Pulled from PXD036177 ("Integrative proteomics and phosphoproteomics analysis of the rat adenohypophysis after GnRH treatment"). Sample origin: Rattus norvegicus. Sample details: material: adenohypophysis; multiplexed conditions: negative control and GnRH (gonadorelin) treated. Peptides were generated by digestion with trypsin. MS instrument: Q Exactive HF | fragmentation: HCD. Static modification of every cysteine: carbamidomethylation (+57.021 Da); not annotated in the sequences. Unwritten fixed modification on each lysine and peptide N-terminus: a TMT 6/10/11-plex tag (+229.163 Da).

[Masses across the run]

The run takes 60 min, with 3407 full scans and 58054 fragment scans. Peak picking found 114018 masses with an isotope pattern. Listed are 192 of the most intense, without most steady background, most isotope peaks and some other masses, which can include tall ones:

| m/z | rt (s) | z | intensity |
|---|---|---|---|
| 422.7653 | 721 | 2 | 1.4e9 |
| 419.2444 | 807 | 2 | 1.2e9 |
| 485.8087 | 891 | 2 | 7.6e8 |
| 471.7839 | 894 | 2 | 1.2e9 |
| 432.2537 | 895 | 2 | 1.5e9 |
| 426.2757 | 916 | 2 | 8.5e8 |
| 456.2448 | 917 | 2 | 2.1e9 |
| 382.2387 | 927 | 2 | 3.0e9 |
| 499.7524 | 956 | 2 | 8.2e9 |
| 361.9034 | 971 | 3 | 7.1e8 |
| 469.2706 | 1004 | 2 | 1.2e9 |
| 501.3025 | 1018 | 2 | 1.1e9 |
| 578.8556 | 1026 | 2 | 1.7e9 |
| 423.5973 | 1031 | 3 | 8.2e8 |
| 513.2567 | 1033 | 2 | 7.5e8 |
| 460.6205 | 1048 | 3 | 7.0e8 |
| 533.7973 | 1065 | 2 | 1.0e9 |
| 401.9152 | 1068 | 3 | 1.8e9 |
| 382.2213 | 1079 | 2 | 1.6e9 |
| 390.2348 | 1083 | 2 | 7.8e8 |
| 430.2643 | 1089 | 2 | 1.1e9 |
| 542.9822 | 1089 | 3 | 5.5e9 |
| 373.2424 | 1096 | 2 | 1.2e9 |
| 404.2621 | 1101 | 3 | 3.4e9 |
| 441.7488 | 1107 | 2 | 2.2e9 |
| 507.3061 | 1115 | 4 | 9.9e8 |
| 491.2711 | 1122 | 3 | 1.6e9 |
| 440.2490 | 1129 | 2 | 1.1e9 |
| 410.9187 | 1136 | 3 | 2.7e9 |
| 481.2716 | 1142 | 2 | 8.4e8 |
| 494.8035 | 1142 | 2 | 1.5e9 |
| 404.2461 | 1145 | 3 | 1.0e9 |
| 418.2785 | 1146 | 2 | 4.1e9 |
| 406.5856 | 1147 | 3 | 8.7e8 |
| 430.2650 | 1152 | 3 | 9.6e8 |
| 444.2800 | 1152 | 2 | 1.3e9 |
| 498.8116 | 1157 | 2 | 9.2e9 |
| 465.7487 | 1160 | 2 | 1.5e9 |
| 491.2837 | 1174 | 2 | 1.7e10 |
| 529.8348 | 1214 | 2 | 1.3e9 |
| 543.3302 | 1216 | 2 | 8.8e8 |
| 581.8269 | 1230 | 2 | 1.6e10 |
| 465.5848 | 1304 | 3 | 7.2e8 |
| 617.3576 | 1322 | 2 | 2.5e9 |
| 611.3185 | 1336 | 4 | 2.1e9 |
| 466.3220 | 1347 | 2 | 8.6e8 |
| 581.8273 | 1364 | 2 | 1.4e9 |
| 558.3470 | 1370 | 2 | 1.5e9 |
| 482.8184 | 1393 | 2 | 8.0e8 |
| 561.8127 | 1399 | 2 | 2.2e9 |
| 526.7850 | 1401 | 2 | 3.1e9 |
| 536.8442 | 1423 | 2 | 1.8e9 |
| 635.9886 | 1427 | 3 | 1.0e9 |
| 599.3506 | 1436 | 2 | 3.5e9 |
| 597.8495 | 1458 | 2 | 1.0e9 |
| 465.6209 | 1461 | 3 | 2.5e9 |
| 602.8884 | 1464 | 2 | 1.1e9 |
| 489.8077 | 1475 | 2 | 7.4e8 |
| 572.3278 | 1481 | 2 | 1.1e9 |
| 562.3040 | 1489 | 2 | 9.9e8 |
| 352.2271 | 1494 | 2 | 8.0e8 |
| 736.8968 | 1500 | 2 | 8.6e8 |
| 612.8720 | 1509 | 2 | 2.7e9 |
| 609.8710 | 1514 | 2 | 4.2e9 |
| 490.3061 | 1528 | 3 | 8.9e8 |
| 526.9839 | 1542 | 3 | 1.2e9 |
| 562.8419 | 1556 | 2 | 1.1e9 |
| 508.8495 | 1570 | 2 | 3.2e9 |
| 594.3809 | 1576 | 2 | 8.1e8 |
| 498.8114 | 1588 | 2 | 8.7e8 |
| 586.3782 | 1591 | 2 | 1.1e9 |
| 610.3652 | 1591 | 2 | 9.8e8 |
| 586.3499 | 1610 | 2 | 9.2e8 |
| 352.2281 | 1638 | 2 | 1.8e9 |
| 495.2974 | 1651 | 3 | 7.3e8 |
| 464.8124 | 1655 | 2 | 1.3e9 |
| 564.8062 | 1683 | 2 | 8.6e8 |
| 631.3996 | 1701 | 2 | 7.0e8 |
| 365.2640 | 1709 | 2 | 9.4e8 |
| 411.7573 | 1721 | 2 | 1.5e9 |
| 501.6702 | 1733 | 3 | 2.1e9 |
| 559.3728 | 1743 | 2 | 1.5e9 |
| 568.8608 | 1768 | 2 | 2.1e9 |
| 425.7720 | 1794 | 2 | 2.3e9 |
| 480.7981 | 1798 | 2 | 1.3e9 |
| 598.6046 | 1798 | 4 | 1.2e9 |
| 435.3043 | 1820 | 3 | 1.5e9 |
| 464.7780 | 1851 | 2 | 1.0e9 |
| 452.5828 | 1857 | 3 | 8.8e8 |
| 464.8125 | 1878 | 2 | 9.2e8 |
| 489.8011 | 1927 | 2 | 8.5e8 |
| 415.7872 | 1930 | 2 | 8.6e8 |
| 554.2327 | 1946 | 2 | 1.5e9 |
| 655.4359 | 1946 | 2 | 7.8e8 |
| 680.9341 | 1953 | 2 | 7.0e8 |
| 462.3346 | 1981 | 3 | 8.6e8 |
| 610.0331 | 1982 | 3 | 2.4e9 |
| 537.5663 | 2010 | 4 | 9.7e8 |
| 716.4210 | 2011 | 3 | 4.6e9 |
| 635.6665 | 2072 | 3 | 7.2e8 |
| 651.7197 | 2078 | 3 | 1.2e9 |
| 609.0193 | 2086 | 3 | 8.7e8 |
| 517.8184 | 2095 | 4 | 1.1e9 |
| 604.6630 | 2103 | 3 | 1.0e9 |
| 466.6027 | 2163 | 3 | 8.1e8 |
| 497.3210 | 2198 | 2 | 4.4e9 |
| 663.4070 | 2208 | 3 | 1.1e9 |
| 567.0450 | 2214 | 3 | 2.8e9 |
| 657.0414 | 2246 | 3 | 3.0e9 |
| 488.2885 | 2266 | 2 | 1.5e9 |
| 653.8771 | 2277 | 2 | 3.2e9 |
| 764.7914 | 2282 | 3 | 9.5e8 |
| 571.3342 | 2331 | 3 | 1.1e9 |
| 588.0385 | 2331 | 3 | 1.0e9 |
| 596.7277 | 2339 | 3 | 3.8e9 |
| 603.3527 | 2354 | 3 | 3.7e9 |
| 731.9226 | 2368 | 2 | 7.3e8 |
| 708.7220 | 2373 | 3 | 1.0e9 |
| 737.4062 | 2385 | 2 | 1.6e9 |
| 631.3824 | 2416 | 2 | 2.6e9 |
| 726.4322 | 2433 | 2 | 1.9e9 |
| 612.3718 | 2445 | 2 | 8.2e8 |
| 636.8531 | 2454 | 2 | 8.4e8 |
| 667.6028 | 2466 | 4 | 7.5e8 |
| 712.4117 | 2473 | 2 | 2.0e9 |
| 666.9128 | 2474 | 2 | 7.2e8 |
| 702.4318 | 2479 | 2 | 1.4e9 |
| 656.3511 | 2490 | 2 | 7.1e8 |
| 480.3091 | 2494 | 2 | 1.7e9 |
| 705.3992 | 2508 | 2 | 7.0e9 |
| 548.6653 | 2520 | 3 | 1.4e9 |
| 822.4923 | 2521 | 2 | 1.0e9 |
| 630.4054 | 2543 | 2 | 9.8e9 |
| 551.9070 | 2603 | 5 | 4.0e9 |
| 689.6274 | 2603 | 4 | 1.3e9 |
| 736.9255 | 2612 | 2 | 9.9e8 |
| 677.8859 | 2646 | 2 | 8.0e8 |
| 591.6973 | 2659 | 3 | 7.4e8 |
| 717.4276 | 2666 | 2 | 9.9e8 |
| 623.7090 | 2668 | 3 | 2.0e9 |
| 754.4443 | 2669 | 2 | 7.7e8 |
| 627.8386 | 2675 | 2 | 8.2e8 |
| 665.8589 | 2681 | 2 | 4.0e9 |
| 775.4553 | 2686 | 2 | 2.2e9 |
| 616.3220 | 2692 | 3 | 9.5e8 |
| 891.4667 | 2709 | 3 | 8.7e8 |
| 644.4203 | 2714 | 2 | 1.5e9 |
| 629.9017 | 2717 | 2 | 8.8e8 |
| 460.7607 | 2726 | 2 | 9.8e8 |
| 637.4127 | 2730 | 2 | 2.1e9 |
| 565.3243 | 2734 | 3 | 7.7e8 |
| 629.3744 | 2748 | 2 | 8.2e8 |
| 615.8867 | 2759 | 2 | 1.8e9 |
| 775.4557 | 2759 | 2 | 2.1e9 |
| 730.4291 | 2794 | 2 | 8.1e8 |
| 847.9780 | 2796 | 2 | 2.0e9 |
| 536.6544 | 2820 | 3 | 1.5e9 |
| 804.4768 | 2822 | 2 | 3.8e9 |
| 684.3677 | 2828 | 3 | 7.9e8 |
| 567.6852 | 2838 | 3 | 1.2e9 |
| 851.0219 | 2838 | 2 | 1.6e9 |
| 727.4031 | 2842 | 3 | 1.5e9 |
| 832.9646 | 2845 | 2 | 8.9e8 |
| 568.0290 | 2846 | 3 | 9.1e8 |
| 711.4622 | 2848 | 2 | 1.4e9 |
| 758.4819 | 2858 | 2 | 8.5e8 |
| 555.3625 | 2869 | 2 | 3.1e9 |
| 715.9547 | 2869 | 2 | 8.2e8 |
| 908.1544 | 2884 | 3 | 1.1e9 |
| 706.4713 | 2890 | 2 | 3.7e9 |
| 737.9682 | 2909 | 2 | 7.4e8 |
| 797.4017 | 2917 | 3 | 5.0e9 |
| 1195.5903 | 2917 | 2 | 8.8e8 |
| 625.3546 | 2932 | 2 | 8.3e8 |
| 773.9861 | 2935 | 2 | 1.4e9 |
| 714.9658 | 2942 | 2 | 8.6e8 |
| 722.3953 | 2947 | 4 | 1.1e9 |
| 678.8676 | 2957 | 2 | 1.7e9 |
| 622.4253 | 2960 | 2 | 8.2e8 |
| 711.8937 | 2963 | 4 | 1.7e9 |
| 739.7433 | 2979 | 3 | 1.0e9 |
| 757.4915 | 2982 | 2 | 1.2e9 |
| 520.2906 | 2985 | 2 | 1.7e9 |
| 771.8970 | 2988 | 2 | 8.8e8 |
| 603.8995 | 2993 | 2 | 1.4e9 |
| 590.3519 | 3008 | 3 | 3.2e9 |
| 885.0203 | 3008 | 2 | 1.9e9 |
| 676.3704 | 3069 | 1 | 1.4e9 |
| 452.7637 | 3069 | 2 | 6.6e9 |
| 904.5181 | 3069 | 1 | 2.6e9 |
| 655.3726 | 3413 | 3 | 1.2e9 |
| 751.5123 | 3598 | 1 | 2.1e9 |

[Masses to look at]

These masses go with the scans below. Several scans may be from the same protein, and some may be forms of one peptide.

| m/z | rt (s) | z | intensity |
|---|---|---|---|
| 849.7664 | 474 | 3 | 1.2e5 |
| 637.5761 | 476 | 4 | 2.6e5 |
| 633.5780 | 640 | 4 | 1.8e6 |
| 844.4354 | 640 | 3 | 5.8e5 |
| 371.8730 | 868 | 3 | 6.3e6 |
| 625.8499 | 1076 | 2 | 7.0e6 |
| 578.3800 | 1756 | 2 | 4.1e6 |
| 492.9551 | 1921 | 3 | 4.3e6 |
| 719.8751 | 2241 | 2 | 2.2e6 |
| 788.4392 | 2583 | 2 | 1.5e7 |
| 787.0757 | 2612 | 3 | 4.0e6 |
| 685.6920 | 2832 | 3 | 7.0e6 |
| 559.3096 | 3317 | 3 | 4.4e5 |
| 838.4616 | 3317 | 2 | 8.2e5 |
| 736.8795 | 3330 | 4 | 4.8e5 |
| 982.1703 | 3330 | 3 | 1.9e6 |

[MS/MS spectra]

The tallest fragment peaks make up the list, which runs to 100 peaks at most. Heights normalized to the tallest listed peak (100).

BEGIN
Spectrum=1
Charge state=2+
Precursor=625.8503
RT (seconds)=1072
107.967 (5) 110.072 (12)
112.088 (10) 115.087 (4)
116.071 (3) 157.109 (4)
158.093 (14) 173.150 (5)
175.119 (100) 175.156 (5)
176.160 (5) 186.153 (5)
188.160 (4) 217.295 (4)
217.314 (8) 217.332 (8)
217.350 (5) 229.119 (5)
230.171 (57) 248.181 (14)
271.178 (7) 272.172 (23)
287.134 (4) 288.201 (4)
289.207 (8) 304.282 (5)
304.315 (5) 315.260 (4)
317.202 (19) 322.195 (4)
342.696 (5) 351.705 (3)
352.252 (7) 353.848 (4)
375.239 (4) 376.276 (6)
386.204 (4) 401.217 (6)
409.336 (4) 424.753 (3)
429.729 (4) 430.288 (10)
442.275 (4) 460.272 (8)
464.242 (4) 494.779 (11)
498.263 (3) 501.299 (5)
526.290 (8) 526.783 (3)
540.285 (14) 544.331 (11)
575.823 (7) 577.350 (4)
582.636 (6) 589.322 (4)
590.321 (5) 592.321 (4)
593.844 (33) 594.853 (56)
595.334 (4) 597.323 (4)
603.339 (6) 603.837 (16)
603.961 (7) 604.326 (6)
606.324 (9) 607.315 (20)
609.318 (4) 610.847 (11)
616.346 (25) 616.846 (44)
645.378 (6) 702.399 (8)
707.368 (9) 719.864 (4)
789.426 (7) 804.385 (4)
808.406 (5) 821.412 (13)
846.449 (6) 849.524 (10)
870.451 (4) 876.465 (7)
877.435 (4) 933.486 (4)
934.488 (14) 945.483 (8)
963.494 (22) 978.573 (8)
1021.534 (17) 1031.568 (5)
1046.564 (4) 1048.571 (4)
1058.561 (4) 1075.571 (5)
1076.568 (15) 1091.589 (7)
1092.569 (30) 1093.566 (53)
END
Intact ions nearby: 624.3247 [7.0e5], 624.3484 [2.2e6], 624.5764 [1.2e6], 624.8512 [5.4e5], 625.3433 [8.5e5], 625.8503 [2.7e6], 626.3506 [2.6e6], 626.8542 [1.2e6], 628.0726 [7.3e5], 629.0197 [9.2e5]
Match: SLNTGSSSIR, probability 99%
Source protein: TRAF-type zinc finger domain-containing protein 1 (Trafd1, Q99MM4)
Ion assignments: {"112.088": "Imm-R-NH3", "157.109": "y1-H2O", "158.093": "y1-NH3", "175.119": "y1", "230.171": "tag ion", "271.178": "y2-NH3", "288.201": "y2", "289.207": "a1", "317.202": "b1", "375.239": "y3", "386.204": "int LNTG", "430.288": "b2", "544.331": "b3", "606.324": "y6", "616.846": "prec-H2O++", "645.378": "b4", "702.399": "b5", "707.368": "y7", "789.426": "b6", "804.385": "y8-NH3", "821.412": "y8", "876.465": "b7", "934.488": "y9", "945.483": "b8-H2O", "963.494": "b8", "1058.561": "b9-H2O", "1076.568": "b9"}

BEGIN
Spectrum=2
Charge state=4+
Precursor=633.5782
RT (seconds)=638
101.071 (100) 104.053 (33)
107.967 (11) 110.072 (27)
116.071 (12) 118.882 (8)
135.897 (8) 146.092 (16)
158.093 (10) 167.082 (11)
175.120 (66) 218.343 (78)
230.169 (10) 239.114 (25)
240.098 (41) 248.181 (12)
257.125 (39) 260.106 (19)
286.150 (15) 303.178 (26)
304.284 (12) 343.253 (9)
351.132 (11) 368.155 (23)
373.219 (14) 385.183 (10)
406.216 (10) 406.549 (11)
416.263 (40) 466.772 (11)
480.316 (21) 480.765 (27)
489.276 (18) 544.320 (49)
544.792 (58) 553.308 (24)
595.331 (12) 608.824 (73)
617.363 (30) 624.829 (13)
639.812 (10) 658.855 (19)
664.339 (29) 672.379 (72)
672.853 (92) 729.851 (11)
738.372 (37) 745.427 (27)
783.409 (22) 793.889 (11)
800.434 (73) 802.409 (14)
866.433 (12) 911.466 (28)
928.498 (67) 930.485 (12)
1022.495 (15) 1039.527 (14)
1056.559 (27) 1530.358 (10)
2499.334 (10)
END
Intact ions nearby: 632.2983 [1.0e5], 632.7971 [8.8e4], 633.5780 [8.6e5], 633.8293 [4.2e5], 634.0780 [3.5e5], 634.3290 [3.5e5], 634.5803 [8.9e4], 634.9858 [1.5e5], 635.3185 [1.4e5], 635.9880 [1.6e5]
Match: LHHQSQQQQMQQQQQLQR, probability 99%
Source protein: Mediator of RNA polymerase II transcription subunit 15 (Med15, A6JSK4)
Ion assignments: {"101.071": "Imm-Q", "104.053": "Imm-M", "110.072": "Imm-H", "158.093": "y1-NH3", "175.120": "y1", "230.169": "tag ion", "257.125": "int QQ", "260.106": "int QM", "286.150": "y2-NH3", "303.178": "y2", "343.253": "b1", "373.219": "b4++", "385.183": "int QQQ", "406.216": "b8+++", "406.549": "b8+++ 13C", "416.263": "y3", "480.316": "b2", "480.765": "b6++", "544.320": "y4", "544.792": "b7++", "608.824": "b8++", "617.363": "b3", "664.339": "b9-NH3++", "672.379": "y5", "672.853": "b9++", "729.851": "b10-NH3++", "738.372": "b10++", "745.427": "b4", "783.409": "y6-NH3", "793.889": "b11-NH3++", "800.434": "y6", "802.409": "b11++", "866.433": "b12++", "911.466": "y7-NH3", "928.498": "y7", "1039.527": "y8-NH3", "1056.559": "y8"}

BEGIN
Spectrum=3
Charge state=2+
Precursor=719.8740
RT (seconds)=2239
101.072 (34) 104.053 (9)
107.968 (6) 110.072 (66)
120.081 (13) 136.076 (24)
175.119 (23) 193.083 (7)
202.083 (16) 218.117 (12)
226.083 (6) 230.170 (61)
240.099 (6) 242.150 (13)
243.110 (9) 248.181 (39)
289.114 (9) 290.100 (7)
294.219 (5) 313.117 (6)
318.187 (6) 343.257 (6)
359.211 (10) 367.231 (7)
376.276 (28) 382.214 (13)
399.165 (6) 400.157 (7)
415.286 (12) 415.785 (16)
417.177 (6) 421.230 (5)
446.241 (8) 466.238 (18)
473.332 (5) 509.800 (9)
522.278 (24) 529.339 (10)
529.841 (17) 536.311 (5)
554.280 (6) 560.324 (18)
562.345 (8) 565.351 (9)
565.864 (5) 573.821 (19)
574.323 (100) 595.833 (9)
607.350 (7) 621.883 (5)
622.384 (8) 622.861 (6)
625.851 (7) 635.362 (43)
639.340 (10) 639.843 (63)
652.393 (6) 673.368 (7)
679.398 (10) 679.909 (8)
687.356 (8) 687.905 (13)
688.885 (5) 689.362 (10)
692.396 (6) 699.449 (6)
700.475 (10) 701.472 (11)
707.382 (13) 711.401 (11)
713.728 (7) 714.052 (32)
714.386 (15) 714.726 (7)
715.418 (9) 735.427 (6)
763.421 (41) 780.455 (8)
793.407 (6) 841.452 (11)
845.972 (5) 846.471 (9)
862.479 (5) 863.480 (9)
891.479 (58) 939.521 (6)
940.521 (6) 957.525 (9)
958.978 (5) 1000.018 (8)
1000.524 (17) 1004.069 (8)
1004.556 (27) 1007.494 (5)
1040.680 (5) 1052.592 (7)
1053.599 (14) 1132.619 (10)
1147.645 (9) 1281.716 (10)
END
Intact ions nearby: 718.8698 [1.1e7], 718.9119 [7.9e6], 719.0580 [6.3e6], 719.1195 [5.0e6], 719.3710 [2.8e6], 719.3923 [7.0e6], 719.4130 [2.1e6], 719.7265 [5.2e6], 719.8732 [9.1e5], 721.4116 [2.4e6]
Match: EYLQQLQNSS, probability 99%
Source protein: Cysteine--tRNA ligase, cytoplasmic (Cars1, A6HYC6)
Ion assignments: {"101.072": "Imm-Q", "136.076": "Imm-Y", "193.083": "y2", "230.170": "tag ion", "289.114": "y3-H2O", "290.100": "y3-NH3", "359.211": "b1", "417.177": "y4-H2O", "522.278": "b2", "635.362": "b3", "735.427": "a4", "763.421": "b4", "863.480": "a5", "891.479": "b5", "1004.556": "b6", "1132.619": "b7"}

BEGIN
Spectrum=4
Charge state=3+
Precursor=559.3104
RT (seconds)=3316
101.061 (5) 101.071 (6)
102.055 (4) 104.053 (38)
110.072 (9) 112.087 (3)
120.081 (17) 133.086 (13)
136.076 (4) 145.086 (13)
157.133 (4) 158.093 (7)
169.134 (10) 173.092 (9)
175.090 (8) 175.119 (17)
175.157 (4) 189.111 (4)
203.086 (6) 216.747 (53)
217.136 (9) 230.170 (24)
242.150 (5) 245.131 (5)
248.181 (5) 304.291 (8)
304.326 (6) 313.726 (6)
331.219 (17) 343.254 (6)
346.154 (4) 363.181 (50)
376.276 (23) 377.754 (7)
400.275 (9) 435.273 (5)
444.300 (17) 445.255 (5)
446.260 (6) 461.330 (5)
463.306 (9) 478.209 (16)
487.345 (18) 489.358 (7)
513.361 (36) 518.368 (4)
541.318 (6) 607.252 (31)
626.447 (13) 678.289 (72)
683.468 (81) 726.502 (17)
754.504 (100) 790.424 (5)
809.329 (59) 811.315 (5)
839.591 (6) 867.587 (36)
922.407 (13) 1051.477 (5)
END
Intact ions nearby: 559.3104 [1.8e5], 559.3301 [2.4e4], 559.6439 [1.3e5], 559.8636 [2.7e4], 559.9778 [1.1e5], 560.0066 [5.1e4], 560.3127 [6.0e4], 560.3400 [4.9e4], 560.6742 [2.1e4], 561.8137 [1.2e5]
Match: LGLLGALMAEDGMR, probability 99%
Source protein: SUMO specific peptidase 3 (Senp3, A0A8I6AGU4)
Ion assignments: {"102.055": "Imm-E", "104.053": "Imm-M", "112.087": "Imm-R-NH3", "158.093": "y1-NH3", "175.090": "int MA-CO", "175.119": "y1", "203.086": "int MA", "217.136": "int LM-CO", "230.170": "tag ion", "242.150": "int LGA", "245.131": "int LM", "343.254": "b1", "346.154": "y3-NH3", "363.181": "y3", "400.275": "b2", "478.209": "y4", "513.361": "b3", "607.252": "y5", "626.447": "b4", "678.289": "y6", "683.468": "b5", "754.504": "b6", "809.329": "y7", "839.591": "a7", "867.587": "b7", "922.407": "y8"}

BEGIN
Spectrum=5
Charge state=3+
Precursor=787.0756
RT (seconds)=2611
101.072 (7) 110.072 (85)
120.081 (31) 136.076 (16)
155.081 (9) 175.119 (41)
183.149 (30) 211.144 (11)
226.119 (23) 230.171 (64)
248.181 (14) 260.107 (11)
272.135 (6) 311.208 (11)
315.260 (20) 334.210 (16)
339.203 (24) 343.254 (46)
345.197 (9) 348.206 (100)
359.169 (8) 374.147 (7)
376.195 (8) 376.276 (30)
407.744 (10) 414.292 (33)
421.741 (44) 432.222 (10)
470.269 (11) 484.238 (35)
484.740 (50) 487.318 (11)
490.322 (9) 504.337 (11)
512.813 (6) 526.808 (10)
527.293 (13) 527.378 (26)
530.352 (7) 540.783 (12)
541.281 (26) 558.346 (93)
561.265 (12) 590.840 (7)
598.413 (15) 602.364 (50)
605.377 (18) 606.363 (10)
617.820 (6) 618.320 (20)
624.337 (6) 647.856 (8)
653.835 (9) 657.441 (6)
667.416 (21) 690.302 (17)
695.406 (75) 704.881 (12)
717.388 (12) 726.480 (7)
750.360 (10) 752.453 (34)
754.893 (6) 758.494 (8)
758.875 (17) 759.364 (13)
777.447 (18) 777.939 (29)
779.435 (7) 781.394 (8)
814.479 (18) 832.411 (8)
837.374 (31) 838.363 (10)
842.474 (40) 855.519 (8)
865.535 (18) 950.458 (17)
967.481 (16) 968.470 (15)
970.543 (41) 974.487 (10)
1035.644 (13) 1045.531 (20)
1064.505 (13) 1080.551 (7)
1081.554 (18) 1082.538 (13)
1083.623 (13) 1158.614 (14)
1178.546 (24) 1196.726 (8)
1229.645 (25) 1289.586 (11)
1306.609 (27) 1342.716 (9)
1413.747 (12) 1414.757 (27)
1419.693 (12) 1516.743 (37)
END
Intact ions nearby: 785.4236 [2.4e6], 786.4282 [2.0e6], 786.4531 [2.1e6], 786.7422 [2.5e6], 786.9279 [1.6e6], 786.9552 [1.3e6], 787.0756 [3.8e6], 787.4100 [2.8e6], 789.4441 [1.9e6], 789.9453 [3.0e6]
Match: GVTAHFPIQNNLFEEQER isolated at M+1, probability 99%
Source protein: TRAF-type zinc finger domain-containing protein 1 (Trafd1, Q99MM4)
Ion assignments: {"101.072": "Imm-Q", "110.072": "Imm-H", "120.081": "Imm-F", "175.119": "y1", "183.149": "int PI-CO", "211.144": "int PI", "230.171": "tag ion", "339.203": "b5-H2O++", "348.206": "b5++", "421.741": "b6++", "432.222": "y3", "470.269": "b7++", "526.808": "b8++", "530.352": "a4", "558.346": "b4", "561.265": "y4", "590.840": "b9++", "647.856": "b10++", "690.302": "y5", "695.406": "b5", "704.881": "b11++", "750.360": "y12-NH3++", "758.875": "y12++", "814.479": "a6", "832.411": "y13++", "837.374": "y6", "842.474": "b6", "950.458": "y7", "1064.505": "y8", "1178.546": "y9", "1289.586": "y10-NH3", "1306.609": "y10", "1419.693": "y11", "1516.743": "y12"}

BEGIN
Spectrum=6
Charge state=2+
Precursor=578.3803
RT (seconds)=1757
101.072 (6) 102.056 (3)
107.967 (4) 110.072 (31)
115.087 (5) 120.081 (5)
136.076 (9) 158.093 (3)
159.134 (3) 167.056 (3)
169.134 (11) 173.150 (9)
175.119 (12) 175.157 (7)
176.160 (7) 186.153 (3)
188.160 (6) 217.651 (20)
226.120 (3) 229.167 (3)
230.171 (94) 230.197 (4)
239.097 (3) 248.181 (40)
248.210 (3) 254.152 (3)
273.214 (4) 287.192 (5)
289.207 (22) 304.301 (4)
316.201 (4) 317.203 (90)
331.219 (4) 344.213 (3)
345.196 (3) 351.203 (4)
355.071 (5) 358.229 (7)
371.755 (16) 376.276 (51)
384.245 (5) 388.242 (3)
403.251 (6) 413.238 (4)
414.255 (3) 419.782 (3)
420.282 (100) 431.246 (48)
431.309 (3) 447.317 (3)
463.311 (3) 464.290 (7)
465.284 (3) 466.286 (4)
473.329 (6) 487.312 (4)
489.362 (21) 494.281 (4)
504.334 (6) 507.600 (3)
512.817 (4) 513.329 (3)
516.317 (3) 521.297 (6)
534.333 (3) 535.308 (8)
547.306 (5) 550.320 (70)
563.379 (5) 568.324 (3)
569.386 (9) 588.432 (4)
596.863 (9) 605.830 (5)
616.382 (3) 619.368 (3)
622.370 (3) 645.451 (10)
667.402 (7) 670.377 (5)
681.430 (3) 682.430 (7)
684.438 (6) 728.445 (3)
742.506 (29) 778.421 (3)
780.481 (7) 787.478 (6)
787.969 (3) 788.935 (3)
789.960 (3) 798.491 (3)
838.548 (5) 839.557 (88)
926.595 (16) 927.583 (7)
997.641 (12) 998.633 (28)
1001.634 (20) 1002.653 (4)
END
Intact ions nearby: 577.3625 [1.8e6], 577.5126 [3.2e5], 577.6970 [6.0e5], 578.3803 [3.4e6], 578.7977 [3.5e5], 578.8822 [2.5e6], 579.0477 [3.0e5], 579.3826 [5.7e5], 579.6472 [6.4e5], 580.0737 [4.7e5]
Match: SPPGVLK, probability 99%
Source protein: TRAF-type zinc finger domain-containing protein 1 (Trafd1, Q99MM4)
Ion assignments: {"230.171": "tag ion", "254.152": "int PGV", "289.207": "a1", "317.203": "b1", "351.203": "int PPGV", "371.755": "y5++", "376.276": "y1", "414.255": "b2", "420.282": "y6++", "464.290": "int PPGVL", "489.362": "y2", "550.320": "b4-H2O", "568.324": "b4", "588.432": "y3", "645.451": "y4", "667.402": "b5", "742.506": "y5", "780.481": "b6", "839.557": "y6"}

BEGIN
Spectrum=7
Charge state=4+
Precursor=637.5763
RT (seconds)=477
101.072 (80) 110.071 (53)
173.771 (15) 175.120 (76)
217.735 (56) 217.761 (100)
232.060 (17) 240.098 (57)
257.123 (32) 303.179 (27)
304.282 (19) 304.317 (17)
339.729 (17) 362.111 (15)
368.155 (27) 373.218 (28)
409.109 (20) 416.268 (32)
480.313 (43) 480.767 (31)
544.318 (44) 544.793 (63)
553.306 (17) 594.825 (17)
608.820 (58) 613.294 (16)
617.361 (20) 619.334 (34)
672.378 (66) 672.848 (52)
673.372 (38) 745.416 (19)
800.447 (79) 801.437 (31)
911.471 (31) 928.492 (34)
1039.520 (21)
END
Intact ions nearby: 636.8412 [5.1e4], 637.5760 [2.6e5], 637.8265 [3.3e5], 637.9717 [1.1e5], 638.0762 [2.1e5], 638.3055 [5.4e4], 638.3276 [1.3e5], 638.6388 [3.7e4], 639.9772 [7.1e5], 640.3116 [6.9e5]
Against scan 2, the neutral mass is about 15.99 Da heavier. Shared peaks include that scan's b9++, y1, y2, y3, y4, y5, y6 and y7.
Match: LHHQSQQQQM[+15.9949]QQQQQLQR, probability 99%
Source protein: Mediator of RNA polymerase II transcription subunit 15 (Med15, A6JSK4)
Ion assignments: {"101.072": "Imm-Q", "110.071": "Imm-H", "175.120": "y1", "257.123": "int QQ", "303.179": "y2", "373.218": "b4++", "416.268": "y3", "480.313": "b2", "480.767": "b6++", "544.318": "y4", "544.793": "b7++", "608.820": "b8++", "617.361": "b3", "672.378": "y5", "672.848": "b9++", "800.447": "y6", "911.471": "y7-NH3", "928.492": "y7", "1039.520": "y8-NH3"}

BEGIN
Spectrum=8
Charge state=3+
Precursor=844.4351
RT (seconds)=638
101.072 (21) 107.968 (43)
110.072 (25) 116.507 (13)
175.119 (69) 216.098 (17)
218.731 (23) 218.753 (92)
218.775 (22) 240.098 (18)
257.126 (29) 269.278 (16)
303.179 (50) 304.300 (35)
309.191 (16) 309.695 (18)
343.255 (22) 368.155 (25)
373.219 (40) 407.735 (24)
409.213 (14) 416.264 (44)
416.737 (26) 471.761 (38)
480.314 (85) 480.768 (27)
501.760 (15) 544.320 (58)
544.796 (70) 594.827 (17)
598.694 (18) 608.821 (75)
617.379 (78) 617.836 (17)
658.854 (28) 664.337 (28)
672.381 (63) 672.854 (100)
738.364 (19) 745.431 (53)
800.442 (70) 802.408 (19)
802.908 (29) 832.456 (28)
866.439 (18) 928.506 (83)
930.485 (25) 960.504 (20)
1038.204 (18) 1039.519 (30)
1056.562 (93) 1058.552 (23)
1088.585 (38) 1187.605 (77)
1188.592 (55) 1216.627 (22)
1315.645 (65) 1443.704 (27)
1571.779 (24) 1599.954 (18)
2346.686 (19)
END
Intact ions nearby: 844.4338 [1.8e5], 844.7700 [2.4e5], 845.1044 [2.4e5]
Same neutral mass as scan 2, at another charge and at about the same time. Shared peaks include that scan's y1, y2, y3, y4, y5, y6, y7 and y8.
Match: LHHQSQQQQMQQQQQLQR, probability 99%
Source protein: Mediator of RNA polymerase II transcription subunit 15 (Med15, A6JSK4)
Ion assignments: {"101.072": "Imm-Q", "110.072": "Imm-H", "175.119": "y1", "216.098": "int QS", "257.126": "int QQ", "303.179": "y2", "309.191": "b3++", "343.255": "b1", "373.219": "b4++", "407.735": "b5-H2O++", "416.264": "y3", "416.737": "b5++", "471.761": "b6-H2O++", "480.314": "b2", "480.768": "b6++", "544.320": "y4", "544.796": "b7++", "608.821": "b8++", "617.379": "b3", "664.337": "b9-NH3++", "672.381": "y5", "672.854": "b9++", "738.364": "b10++", "745.431": "b4", "800.442": "y6", "802.408": "b11++", "802.908": "b11++ 13C", "832.456": "b5", "866.439": "b12++", "928.506": "y7", "960.504": "b6", "1039.519": "y8-NH3", "1056.562": "y8", "1088.585": "b7", "1187.605": "y9", "1216.627": "b8", "1315.645": "y10", "1443.704": "y11", "1571.779": "y12"}

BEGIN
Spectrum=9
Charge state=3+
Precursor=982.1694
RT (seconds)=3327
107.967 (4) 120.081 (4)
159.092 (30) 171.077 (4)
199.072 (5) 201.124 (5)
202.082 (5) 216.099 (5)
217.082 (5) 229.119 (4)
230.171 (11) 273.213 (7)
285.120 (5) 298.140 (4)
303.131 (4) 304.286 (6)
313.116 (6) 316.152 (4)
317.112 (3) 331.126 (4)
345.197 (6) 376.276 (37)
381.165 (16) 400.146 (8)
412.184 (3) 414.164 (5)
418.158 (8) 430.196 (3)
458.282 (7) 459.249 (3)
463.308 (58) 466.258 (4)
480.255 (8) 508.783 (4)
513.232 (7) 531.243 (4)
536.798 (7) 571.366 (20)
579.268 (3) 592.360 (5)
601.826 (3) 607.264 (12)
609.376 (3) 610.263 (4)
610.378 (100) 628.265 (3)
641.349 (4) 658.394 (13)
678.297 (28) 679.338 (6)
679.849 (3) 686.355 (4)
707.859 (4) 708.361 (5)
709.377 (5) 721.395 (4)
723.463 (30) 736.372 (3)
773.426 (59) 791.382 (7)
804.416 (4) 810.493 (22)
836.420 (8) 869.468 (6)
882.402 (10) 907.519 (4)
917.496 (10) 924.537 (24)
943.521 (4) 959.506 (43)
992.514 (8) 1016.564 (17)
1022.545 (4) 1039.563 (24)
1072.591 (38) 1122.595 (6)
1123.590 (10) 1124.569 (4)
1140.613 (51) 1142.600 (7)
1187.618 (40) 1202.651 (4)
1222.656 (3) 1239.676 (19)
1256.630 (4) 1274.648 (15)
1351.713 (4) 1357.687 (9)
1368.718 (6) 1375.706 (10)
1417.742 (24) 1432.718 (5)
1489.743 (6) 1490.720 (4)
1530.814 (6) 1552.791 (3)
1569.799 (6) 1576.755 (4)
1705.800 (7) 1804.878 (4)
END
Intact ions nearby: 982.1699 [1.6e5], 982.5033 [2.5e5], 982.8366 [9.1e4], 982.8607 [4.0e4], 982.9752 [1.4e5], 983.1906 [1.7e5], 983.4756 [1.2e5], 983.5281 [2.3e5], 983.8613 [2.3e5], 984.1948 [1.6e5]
Match: DLLSDWLDSTGGSEVTDNSIFSK, probability 99%
Source protein: Cysteine--tRNA ligase, cytoplasmic (Cars1, A6HYC6)
Ion assignments: {"120.081": "Imm-F", "159.092": "Imm-W", "199.072": "int SE-H2O", "201.124": "int LS", "202.082": "int NS", "216.099": "int TGG", "217.082": "int SE", "229.119": "int LD", "230.171": "tag ion", "298.140": "int LSD-H2O", "303.131": "int STGG", "313.116": "int TDN-H2O", "316.152": "int LSD", "317.112": "int DNS", "331.126": "int TDN", "345.197": "b1", "376.276": "y1", "418.158": "int TDNS", "430.196": "int VTDN", "458.282": "b2", "463.308": "y2", "571.366": "b3", "610.378": "y3", "658.394": "b4", "723.463": "y4", "773.426": "b5", "810.493": "y5", "907.519": "y6-NH3", "924.537": "y6", "959.506": "b6", "1022.545": "y7-NH3", "1039.563": "y7", "1072.591": "b7", "1122.595": "y8-H2O", "1123.590": "y8-NH3", "1140.613": "y8", "1187.618": "b8", "1222.656": "y9-NH3", "1239.676": "y9", "1256.630": "b9-H2O", "1274.648": "b9", "1357.687": "b10-H2O", "1368.718": "y10", "1375.706": "b10", "1432.718": "b11", "1489.743": "b12", "1569.799": "y13", "1705.800": "b14", "1804.878": "b15"}

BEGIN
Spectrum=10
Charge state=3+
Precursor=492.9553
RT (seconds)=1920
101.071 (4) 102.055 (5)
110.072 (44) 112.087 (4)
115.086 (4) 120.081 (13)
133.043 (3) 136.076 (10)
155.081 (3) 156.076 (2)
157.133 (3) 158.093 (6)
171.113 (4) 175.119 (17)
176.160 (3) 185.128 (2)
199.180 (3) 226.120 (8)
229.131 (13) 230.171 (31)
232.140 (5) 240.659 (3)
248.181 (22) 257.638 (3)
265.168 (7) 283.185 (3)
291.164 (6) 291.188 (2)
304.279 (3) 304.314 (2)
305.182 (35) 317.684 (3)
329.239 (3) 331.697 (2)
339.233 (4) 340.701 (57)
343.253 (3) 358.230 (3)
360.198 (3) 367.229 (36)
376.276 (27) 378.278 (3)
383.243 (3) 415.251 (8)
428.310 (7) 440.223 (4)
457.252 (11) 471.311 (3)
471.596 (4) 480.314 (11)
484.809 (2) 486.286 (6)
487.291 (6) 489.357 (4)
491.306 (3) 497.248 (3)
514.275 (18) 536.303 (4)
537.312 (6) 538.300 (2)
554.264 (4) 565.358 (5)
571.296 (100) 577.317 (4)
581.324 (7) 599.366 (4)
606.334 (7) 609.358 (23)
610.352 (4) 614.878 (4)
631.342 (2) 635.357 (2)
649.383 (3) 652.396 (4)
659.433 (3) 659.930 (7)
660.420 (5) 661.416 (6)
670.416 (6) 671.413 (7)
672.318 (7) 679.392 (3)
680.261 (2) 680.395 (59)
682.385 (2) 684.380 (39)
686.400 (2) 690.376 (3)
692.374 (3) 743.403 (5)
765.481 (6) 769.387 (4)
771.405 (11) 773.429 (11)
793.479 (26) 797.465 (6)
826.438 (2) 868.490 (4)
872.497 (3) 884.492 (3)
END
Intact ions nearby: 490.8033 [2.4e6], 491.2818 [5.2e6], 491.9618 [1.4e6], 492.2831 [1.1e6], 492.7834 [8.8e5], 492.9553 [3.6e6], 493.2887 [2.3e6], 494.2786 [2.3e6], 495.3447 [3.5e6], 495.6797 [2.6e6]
Match: HIEALLGGPQGR, probability 99%
Source protein: Cysteine--tRNA ligase, cytoplasmic (Cars1, A6HYC6)
Ion assignments: {"101.071": "Imm-Q", "102.055": "Imm-E", "110.072": "Imm-H", "112.087": "Imm-R-NH3", "155.081": "int GP", "157.133": "int AL-CO", "158.093": "y1-NH3", "171.113": "int LG", "175.119": "y1", "185.128": "int AL", "226.120": "int PQ", "229.131": "y4++", "230.171": "tag ion", "232.140": "y2", "240.659": "b2++", "257.638": "y5++", "305.182": "b3++", "331.697": "b4-H2O++", "339.233": "a1", "340.701": "b4++", "360.198": "y3", "367.229": "b1", "440.223": "y4-NH3", "457.252": "y4", "480.314": "b2", "497.248": "y5-NH3", "514.275": "y5", "554.264": "y6-NH3", "571.296": "y6", "609.358": "b3", "652.396": "a4", "680.395": "b4", "684.380": "y7", "765.481": "a5", "793.479": "b5", "797.465": "y8"}

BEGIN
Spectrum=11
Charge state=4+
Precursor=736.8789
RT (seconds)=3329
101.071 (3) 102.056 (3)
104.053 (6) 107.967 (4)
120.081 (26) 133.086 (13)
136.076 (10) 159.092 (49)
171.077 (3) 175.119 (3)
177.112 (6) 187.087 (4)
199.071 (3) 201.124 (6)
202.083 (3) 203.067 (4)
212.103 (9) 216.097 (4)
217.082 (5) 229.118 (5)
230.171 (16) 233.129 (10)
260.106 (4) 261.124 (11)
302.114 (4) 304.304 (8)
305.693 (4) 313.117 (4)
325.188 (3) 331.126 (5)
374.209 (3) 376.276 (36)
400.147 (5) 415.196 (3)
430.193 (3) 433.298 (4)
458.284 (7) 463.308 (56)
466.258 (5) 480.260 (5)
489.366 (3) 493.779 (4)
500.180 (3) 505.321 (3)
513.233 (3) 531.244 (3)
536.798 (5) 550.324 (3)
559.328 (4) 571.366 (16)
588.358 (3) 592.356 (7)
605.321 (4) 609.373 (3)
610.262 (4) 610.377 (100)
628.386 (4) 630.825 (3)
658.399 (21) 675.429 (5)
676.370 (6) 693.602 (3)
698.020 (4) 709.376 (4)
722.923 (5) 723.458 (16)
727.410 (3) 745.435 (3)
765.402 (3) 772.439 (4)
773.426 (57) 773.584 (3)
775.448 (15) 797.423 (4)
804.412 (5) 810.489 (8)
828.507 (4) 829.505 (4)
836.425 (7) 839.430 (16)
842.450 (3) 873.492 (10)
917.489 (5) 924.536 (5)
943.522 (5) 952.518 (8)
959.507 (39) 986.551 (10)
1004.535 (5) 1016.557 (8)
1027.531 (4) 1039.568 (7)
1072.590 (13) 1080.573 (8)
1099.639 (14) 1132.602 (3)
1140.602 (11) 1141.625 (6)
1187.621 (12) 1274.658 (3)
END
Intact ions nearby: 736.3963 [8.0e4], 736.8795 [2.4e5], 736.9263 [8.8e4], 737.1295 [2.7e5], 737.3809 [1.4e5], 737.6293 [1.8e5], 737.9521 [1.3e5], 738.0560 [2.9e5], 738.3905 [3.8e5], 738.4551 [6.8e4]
Same neutral mass as scan 9, in a different charge state and at about the same time. The peaks in common include scan 9's y1, y2, y3, y4, y5, y6, y7 and y8.
Match: DLLSDWLDSTGGSEVTDNSIFSK, probability 99%
Source protein: Cysteine--tRNA ligase, cytoplasmic (Cars1, A6HYC6)
Ion assignments: {"102.056": "Imm-E", "120.081": "Imm-F", "159.092": "Imm-W", "199.071": "int SE-H2O", "201.124": "int LS", "202.083": "int NS", "203.067": "int SD", "216.097": "int TGG", "217.082": "int SE", "229.118": "int LD", "230.171": "tag ion", "302.114": "int DW", "305.693": "y3++", "313.117": "int TDN-H2O", "331.126": "int TDN", "376.276": "y1", "415.196": "int DWL", "430.193": "int VTDN", "458.284": "b2", "463.308": "y2", "571.366": "b3", "610.377": "y3", "658.399": "b4", "723.458": "y4", "745.435": "a5", "773.426": "b5", "810.489": "y5", "924.536": "y6", "959.507": "b6", "1039.568": "y7", "1072.590": "b7", "1140.602": "y8", "1187.621": "b8", "1274.658": "b9"}

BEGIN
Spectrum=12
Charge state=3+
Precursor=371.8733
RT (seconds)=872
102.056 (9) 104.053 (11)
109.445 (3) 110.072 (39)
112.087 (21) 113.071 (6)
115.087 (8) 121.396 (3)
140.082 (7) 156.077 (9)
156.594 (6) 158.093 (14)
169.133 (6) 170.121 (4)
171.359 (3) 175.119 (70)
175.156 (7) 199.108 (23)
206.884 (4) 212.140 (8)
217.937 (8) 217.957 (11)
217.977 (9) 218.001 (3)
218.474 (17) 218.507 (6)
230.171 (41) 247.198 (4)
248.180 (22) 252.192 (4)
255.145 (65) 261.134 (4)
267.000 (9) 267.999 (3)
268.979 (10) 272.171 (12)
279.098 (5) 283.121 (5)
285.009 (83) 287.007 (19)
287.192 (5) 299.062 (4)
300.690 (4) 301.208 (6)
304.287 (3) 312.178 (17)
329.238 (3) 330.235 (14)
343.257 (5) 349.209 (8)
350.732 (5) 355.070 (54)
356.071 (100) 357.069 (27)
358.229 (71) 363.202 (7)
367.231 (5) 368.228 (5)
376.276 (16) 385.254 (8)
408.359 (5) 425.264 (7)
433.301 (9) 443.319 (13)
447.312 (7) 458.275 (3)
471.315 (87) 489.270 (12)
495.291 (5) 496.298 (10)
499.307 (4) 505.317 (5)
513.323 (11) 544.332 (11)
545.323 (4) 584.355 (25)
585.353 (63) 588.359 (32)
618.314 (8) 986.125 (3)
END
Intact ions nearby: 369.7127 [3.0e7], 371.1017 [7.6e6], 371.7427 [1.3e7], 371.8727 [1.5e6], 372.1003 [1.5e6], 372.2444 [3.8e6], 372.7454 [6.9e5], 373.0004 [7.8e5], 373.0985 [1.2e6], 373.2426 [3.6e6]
Match: QMEALHR, probability 95%
Source protein: Mitochondrial ribosomal protein S2 (Mrps2, A0ABK0L579)
Ion assignments: {"102.056": "Imm-E", "104.053": "Imm-M", "110.072": "Imm-H", "112.087": "Imm-R-NH3", "156.594": "y2++", "158.093": "y1-NH3", "175.119": "y1", "230.171": "tag ion", "312.178": "y2", "330.235": "a1", "358.229": "b1", "425.264": "y3", "489.270": "b2", "496.298": "y4", "618.314": "b3"}

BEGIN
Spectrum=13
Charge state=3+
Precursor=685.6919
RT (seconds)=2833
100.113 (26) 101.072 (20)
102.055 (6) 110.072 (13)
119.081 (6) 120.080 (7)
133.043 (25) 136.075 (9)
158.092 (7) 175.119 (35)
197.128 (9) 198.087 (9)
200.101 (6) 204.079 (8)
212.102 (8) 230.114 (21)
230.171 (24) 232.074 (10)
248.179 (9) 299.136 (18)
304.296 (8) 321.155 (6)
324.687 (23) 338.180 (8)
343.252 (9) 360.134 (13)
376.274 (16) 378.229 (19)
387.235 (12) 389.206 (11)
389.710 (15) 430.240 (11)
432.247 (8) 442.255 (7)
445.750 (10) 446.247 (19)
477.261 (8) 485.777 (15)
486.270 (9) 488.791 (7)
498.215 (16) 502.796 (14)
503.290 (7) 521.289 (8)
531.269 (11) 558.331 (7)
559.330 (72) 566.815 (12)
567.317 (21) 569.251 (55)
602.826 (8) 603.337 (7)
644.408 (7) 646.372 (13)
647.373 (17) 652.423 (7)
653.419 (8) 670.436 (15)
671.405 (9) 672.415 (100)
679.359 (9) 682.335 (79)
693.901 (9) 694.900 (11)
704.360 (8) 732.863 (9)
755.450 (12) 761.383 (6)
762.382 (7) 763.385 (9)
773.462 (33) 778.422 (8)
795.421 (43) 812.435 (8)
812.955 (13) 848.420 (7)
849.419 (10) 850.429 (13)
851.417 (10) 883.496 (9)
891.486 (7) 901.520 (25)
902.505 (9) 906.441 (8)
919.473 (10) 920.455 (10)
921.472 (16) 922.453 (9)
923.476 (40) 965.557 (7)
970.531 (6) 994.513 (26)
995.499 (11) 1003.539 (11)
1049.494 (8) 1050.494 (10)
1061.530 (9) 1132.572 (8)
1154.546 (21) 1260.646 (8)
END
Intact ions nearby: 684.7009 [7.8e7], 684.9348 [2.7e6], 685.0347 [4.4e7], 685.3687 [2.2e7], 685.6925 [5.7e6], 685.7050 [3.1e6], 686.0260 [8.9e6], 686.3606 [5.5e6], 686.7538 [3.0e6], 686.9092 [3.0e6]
Match: DTLITQCAQILACYR, probability 99%
Source protein: SEC24 homolog C, COPII coat complex component (Sec24c, A0A0G2K626)
Ion assignments: {"101.072": "Imm-Q", "133.043": "Imm-C(cam)", "136.075": "Imm-Y", "158.092": "y1-NH3", "175.119": "y1", "200.101": "int AQ", "204.079": "int CA-CO", "212.102": "int TQ-H2O", "230.114": "int TQ", "230.171": "tag ion", "232.074": "int CA", "321.155": "y2-NH3", "338.180": "y2", "360.134": "int QCA", "446.247": "b2", "498.215": "y3", "559.330": "b3", "569.251": "y4", "672.415": "b4", "682.335": "y5", "755.450": "b5-H2O", "773.462": "b5", "795.421": "y6", "901.520": "b6", "923.476": "y7", "994.513": "y8", "1154.546": "y9", "1260.646": "b9"}

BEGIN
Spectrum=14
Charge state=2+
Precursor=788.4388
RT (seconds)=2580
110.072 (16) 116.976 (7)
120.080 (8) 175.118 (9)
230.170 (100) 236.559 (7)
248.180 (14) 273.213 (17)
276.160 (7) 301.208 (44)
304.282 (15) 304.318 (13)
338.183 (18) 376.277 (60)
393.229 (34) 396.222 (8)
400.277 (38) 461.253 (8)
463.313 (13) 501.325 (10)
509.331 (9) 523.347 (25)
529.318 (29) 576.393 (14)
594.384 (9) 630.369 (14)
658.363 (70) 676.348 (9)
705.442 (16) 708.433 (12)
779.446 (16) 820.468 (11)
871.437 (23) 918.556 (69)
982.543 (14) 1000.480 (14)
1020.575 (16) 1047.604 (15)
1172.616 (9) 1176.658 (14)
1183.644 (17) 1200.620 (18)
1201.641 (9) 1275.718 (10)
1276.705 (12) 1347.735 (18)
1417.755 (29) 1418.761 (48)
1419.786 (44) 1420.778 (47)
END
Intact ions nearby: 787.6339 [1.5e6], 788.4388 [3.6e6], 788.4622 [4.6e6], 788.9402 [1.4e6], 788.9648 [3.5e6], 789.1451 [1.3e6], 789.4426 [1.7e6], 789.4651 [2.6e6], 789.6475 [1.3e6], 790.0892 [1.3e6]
Match: YYSLDELSK, probability 99%
Source protein: Serine/threonine-protein phosphatase CPPED1 (Cpped1, Q66H71)
Ion assignments: {"230.170": "tag ion", "376.277": "y1", "393.229": "b1", "463.313": "y2", "576.393": "y3", "705.442": "y4", "779.446": "prec-H2O++", "820.468": "y5", "871.437": "b5", "1000.480": "b6", "1020.575": "y7", "1183.644": "y8", "1200.620": "b8"}
Likely co-fragmented peptide: AVEEPLNAFK (2+, m/z 788.46): b2 400.277, y2 523.347, b3 529.318, y3 594.384, b4 658.363, b7 982.543, y7 1047.604, y9 1275.718

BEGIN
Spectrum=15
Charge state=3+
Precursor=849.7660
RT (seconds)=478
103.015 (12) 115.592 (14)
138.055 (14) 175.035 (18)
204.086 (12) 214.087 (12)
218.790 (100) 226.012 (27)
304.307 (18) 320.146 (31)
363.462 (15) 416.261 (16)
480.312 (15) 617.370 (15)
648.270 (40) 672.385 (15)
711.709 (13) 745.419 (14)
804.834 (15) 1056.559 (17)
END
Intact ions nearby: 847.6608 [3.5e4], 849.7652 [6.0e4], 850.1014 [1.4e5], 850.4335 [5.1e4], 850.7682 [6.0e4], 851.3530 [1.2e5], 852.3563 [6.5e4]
Same neutral mass as scan 7, at another charge and at about the same time. The peaks in common include scan 7's b2, b3, y3 and y5.
Match: LHHQSQQQQM[+15.9949]QQQQQLQR, probability 90%
Source protein: Mediator of RNA polymerase II transcription subunit 15 (Med15, A6JSK4)
Ion assignments: {"416.261": "y3", "480.312": "b2", "617.370": "b3", "672.385": "y5", "745.419": "b4", "1056.559": "y8"}

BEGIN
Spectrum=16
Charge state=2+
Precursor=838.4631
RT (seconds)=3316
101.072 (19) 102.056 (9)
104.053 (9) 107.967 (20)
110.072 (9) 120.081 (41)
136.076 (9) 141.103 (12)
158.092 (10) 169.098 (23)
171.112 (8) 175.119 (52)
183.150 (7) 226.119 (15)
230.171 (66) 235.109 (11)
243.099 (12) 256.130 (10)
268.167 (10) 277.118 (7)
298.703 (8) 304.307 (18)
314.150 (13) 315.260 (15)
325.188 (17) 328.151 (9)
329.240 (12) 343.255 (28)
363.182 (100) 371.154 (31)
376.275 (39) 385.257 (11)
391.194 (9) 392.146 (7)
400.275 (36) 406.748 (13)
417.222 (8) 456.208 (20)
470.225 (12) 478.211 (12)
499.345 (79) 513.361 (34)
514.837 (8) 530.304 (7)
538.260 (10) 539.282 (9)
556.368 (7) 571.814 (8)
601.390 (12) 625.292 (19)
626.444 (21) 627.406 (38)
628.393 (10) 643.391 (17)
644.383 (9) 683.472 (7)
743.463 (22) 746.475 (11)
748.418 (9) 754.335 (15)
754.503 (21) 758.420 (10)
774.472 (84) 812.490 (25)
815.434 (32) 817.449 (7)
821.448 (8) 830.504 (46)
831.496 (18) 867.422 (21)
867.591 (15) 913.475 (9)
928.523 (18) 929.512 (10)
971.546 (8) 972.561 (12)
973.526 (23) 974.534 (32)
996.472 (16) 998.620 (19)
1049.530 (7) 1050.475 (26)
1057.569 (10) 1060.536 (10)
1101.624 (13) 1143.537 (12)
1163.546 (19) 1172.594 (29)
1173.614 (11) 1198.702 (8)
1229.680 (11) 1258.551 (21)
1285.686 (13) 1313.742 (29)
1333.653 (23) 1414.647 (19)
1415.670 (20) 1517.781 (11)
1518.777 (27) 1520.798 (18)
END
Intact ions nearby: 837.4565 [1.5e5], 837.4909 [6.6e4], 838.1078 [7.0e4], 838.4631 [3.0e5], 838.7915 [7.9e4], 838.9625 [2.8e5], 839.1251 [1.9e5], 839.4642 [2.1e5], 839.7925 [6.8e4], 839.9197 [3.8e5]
The same neutral mass as scan 4, in a different charge state and at about the same time. Shared peaks include that scan's b3, b4, b5, b6, b7, y1, y3 and y4.
Match: LGLLGALMAEDGMR, probability 99%
Source protein: SUMO specific peptidase 3 (Senp3, A0A8I6AGU4)
Ion assignments: {"102.056": "Imm-E", "104.053": "Imm-M", "158.092": "y1-NH3", "175.119": "y1", "230.171": "tag ion", "315.260": "a1", "343.255": "b1", "363.182": "y3", "400.275": "b2", "478.211": "y4", "513.361": "b3", "626.444": "b4", "683.472": "b5", "754.503": "b6", "867.591": "b7", "998.620": "b8", "1050.475": "y10", "1163.546": "y11", "1198.702": "b10", "1313.742": "b11", "1333.653": "y13"}
Likely co-fragmented peptide: VAVPFSPAVGVDFELESFSER (3+, m/z 837.77): y3 391.194, b3 499.345, y4 538.260, y5 625.292, b5 743.463, y6 754.335, b6 830.504, y7 867.422, y9 1143.537, y12 1414.647

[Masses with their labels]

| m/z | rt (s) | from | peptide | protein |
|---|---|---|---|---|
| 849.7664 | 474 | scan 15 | LHHQSQQQQM[+15.9949]QQQQQLQR | Med15 |
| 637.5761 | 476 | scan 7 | LHHQSQQQQM[+15.9949]QQQQQLQR | Med15 |
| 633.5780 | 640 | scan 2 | LHHQSQQQQMQQQQQLQR | Med15 |
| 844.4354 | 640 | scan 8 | LHHQSQQQQMQQQQQLQR | Med15 |
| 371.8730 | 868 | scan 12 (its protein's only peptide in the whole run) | QMEALHR | Mrps2 (rests on one peptide) |
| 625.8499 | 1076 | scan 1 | SLNTGSSSIR | Trafd1 |
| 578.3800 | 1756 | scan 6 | SPPGVLK | Trafd1 |
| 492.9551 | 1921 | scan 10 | HIEALLGGPQGR | Cars1 |
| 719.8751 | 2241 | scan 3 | EYLQQLQNSS | Cars1 |
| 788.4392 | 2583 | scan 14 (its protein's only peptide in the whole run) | YYSLDELSK | Cpped1 (rests on one peptide) |
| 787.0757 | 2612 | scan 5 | GVTAHFPIQNNLFEEQER isolated at M+1 | Trafd1 |
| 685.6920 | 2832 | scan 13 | DTLITQCAQILACYR | Sec24c |
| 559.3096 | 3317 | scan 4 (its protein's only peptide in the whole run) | LGLLGALMAEDGMR | Senp3 (rests on one peptide) |
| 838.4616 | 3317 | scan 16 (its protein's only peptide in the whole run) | LGLLGALMAEDGMR | Senp3 (rests on one peptide) |
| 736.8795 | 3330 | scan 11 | DLLSDWLDSTGGSEVTDNSIFSK | Cars1 |
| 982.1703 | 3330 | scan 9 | DLLSDWLDSTGGSEVTDNSIFSK | Cars1 |

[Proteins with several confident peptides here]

- Scans 1, 5 and 6: 3 peptides of TRAF-type zinc finger domain-containing protein 1 (Trafd1, Q99MM4). These scans cover residues 203-220, 320-329 and 477-483 of its 576 residues.
- Scans 3, 9, 10 and 11: 3 peptides of Cysteine--tRNA ligase, cytoplasmic (Cars1, A6HYC6). These scans cover residues 72-83, 275-297 and 820-829 of its 831 residues.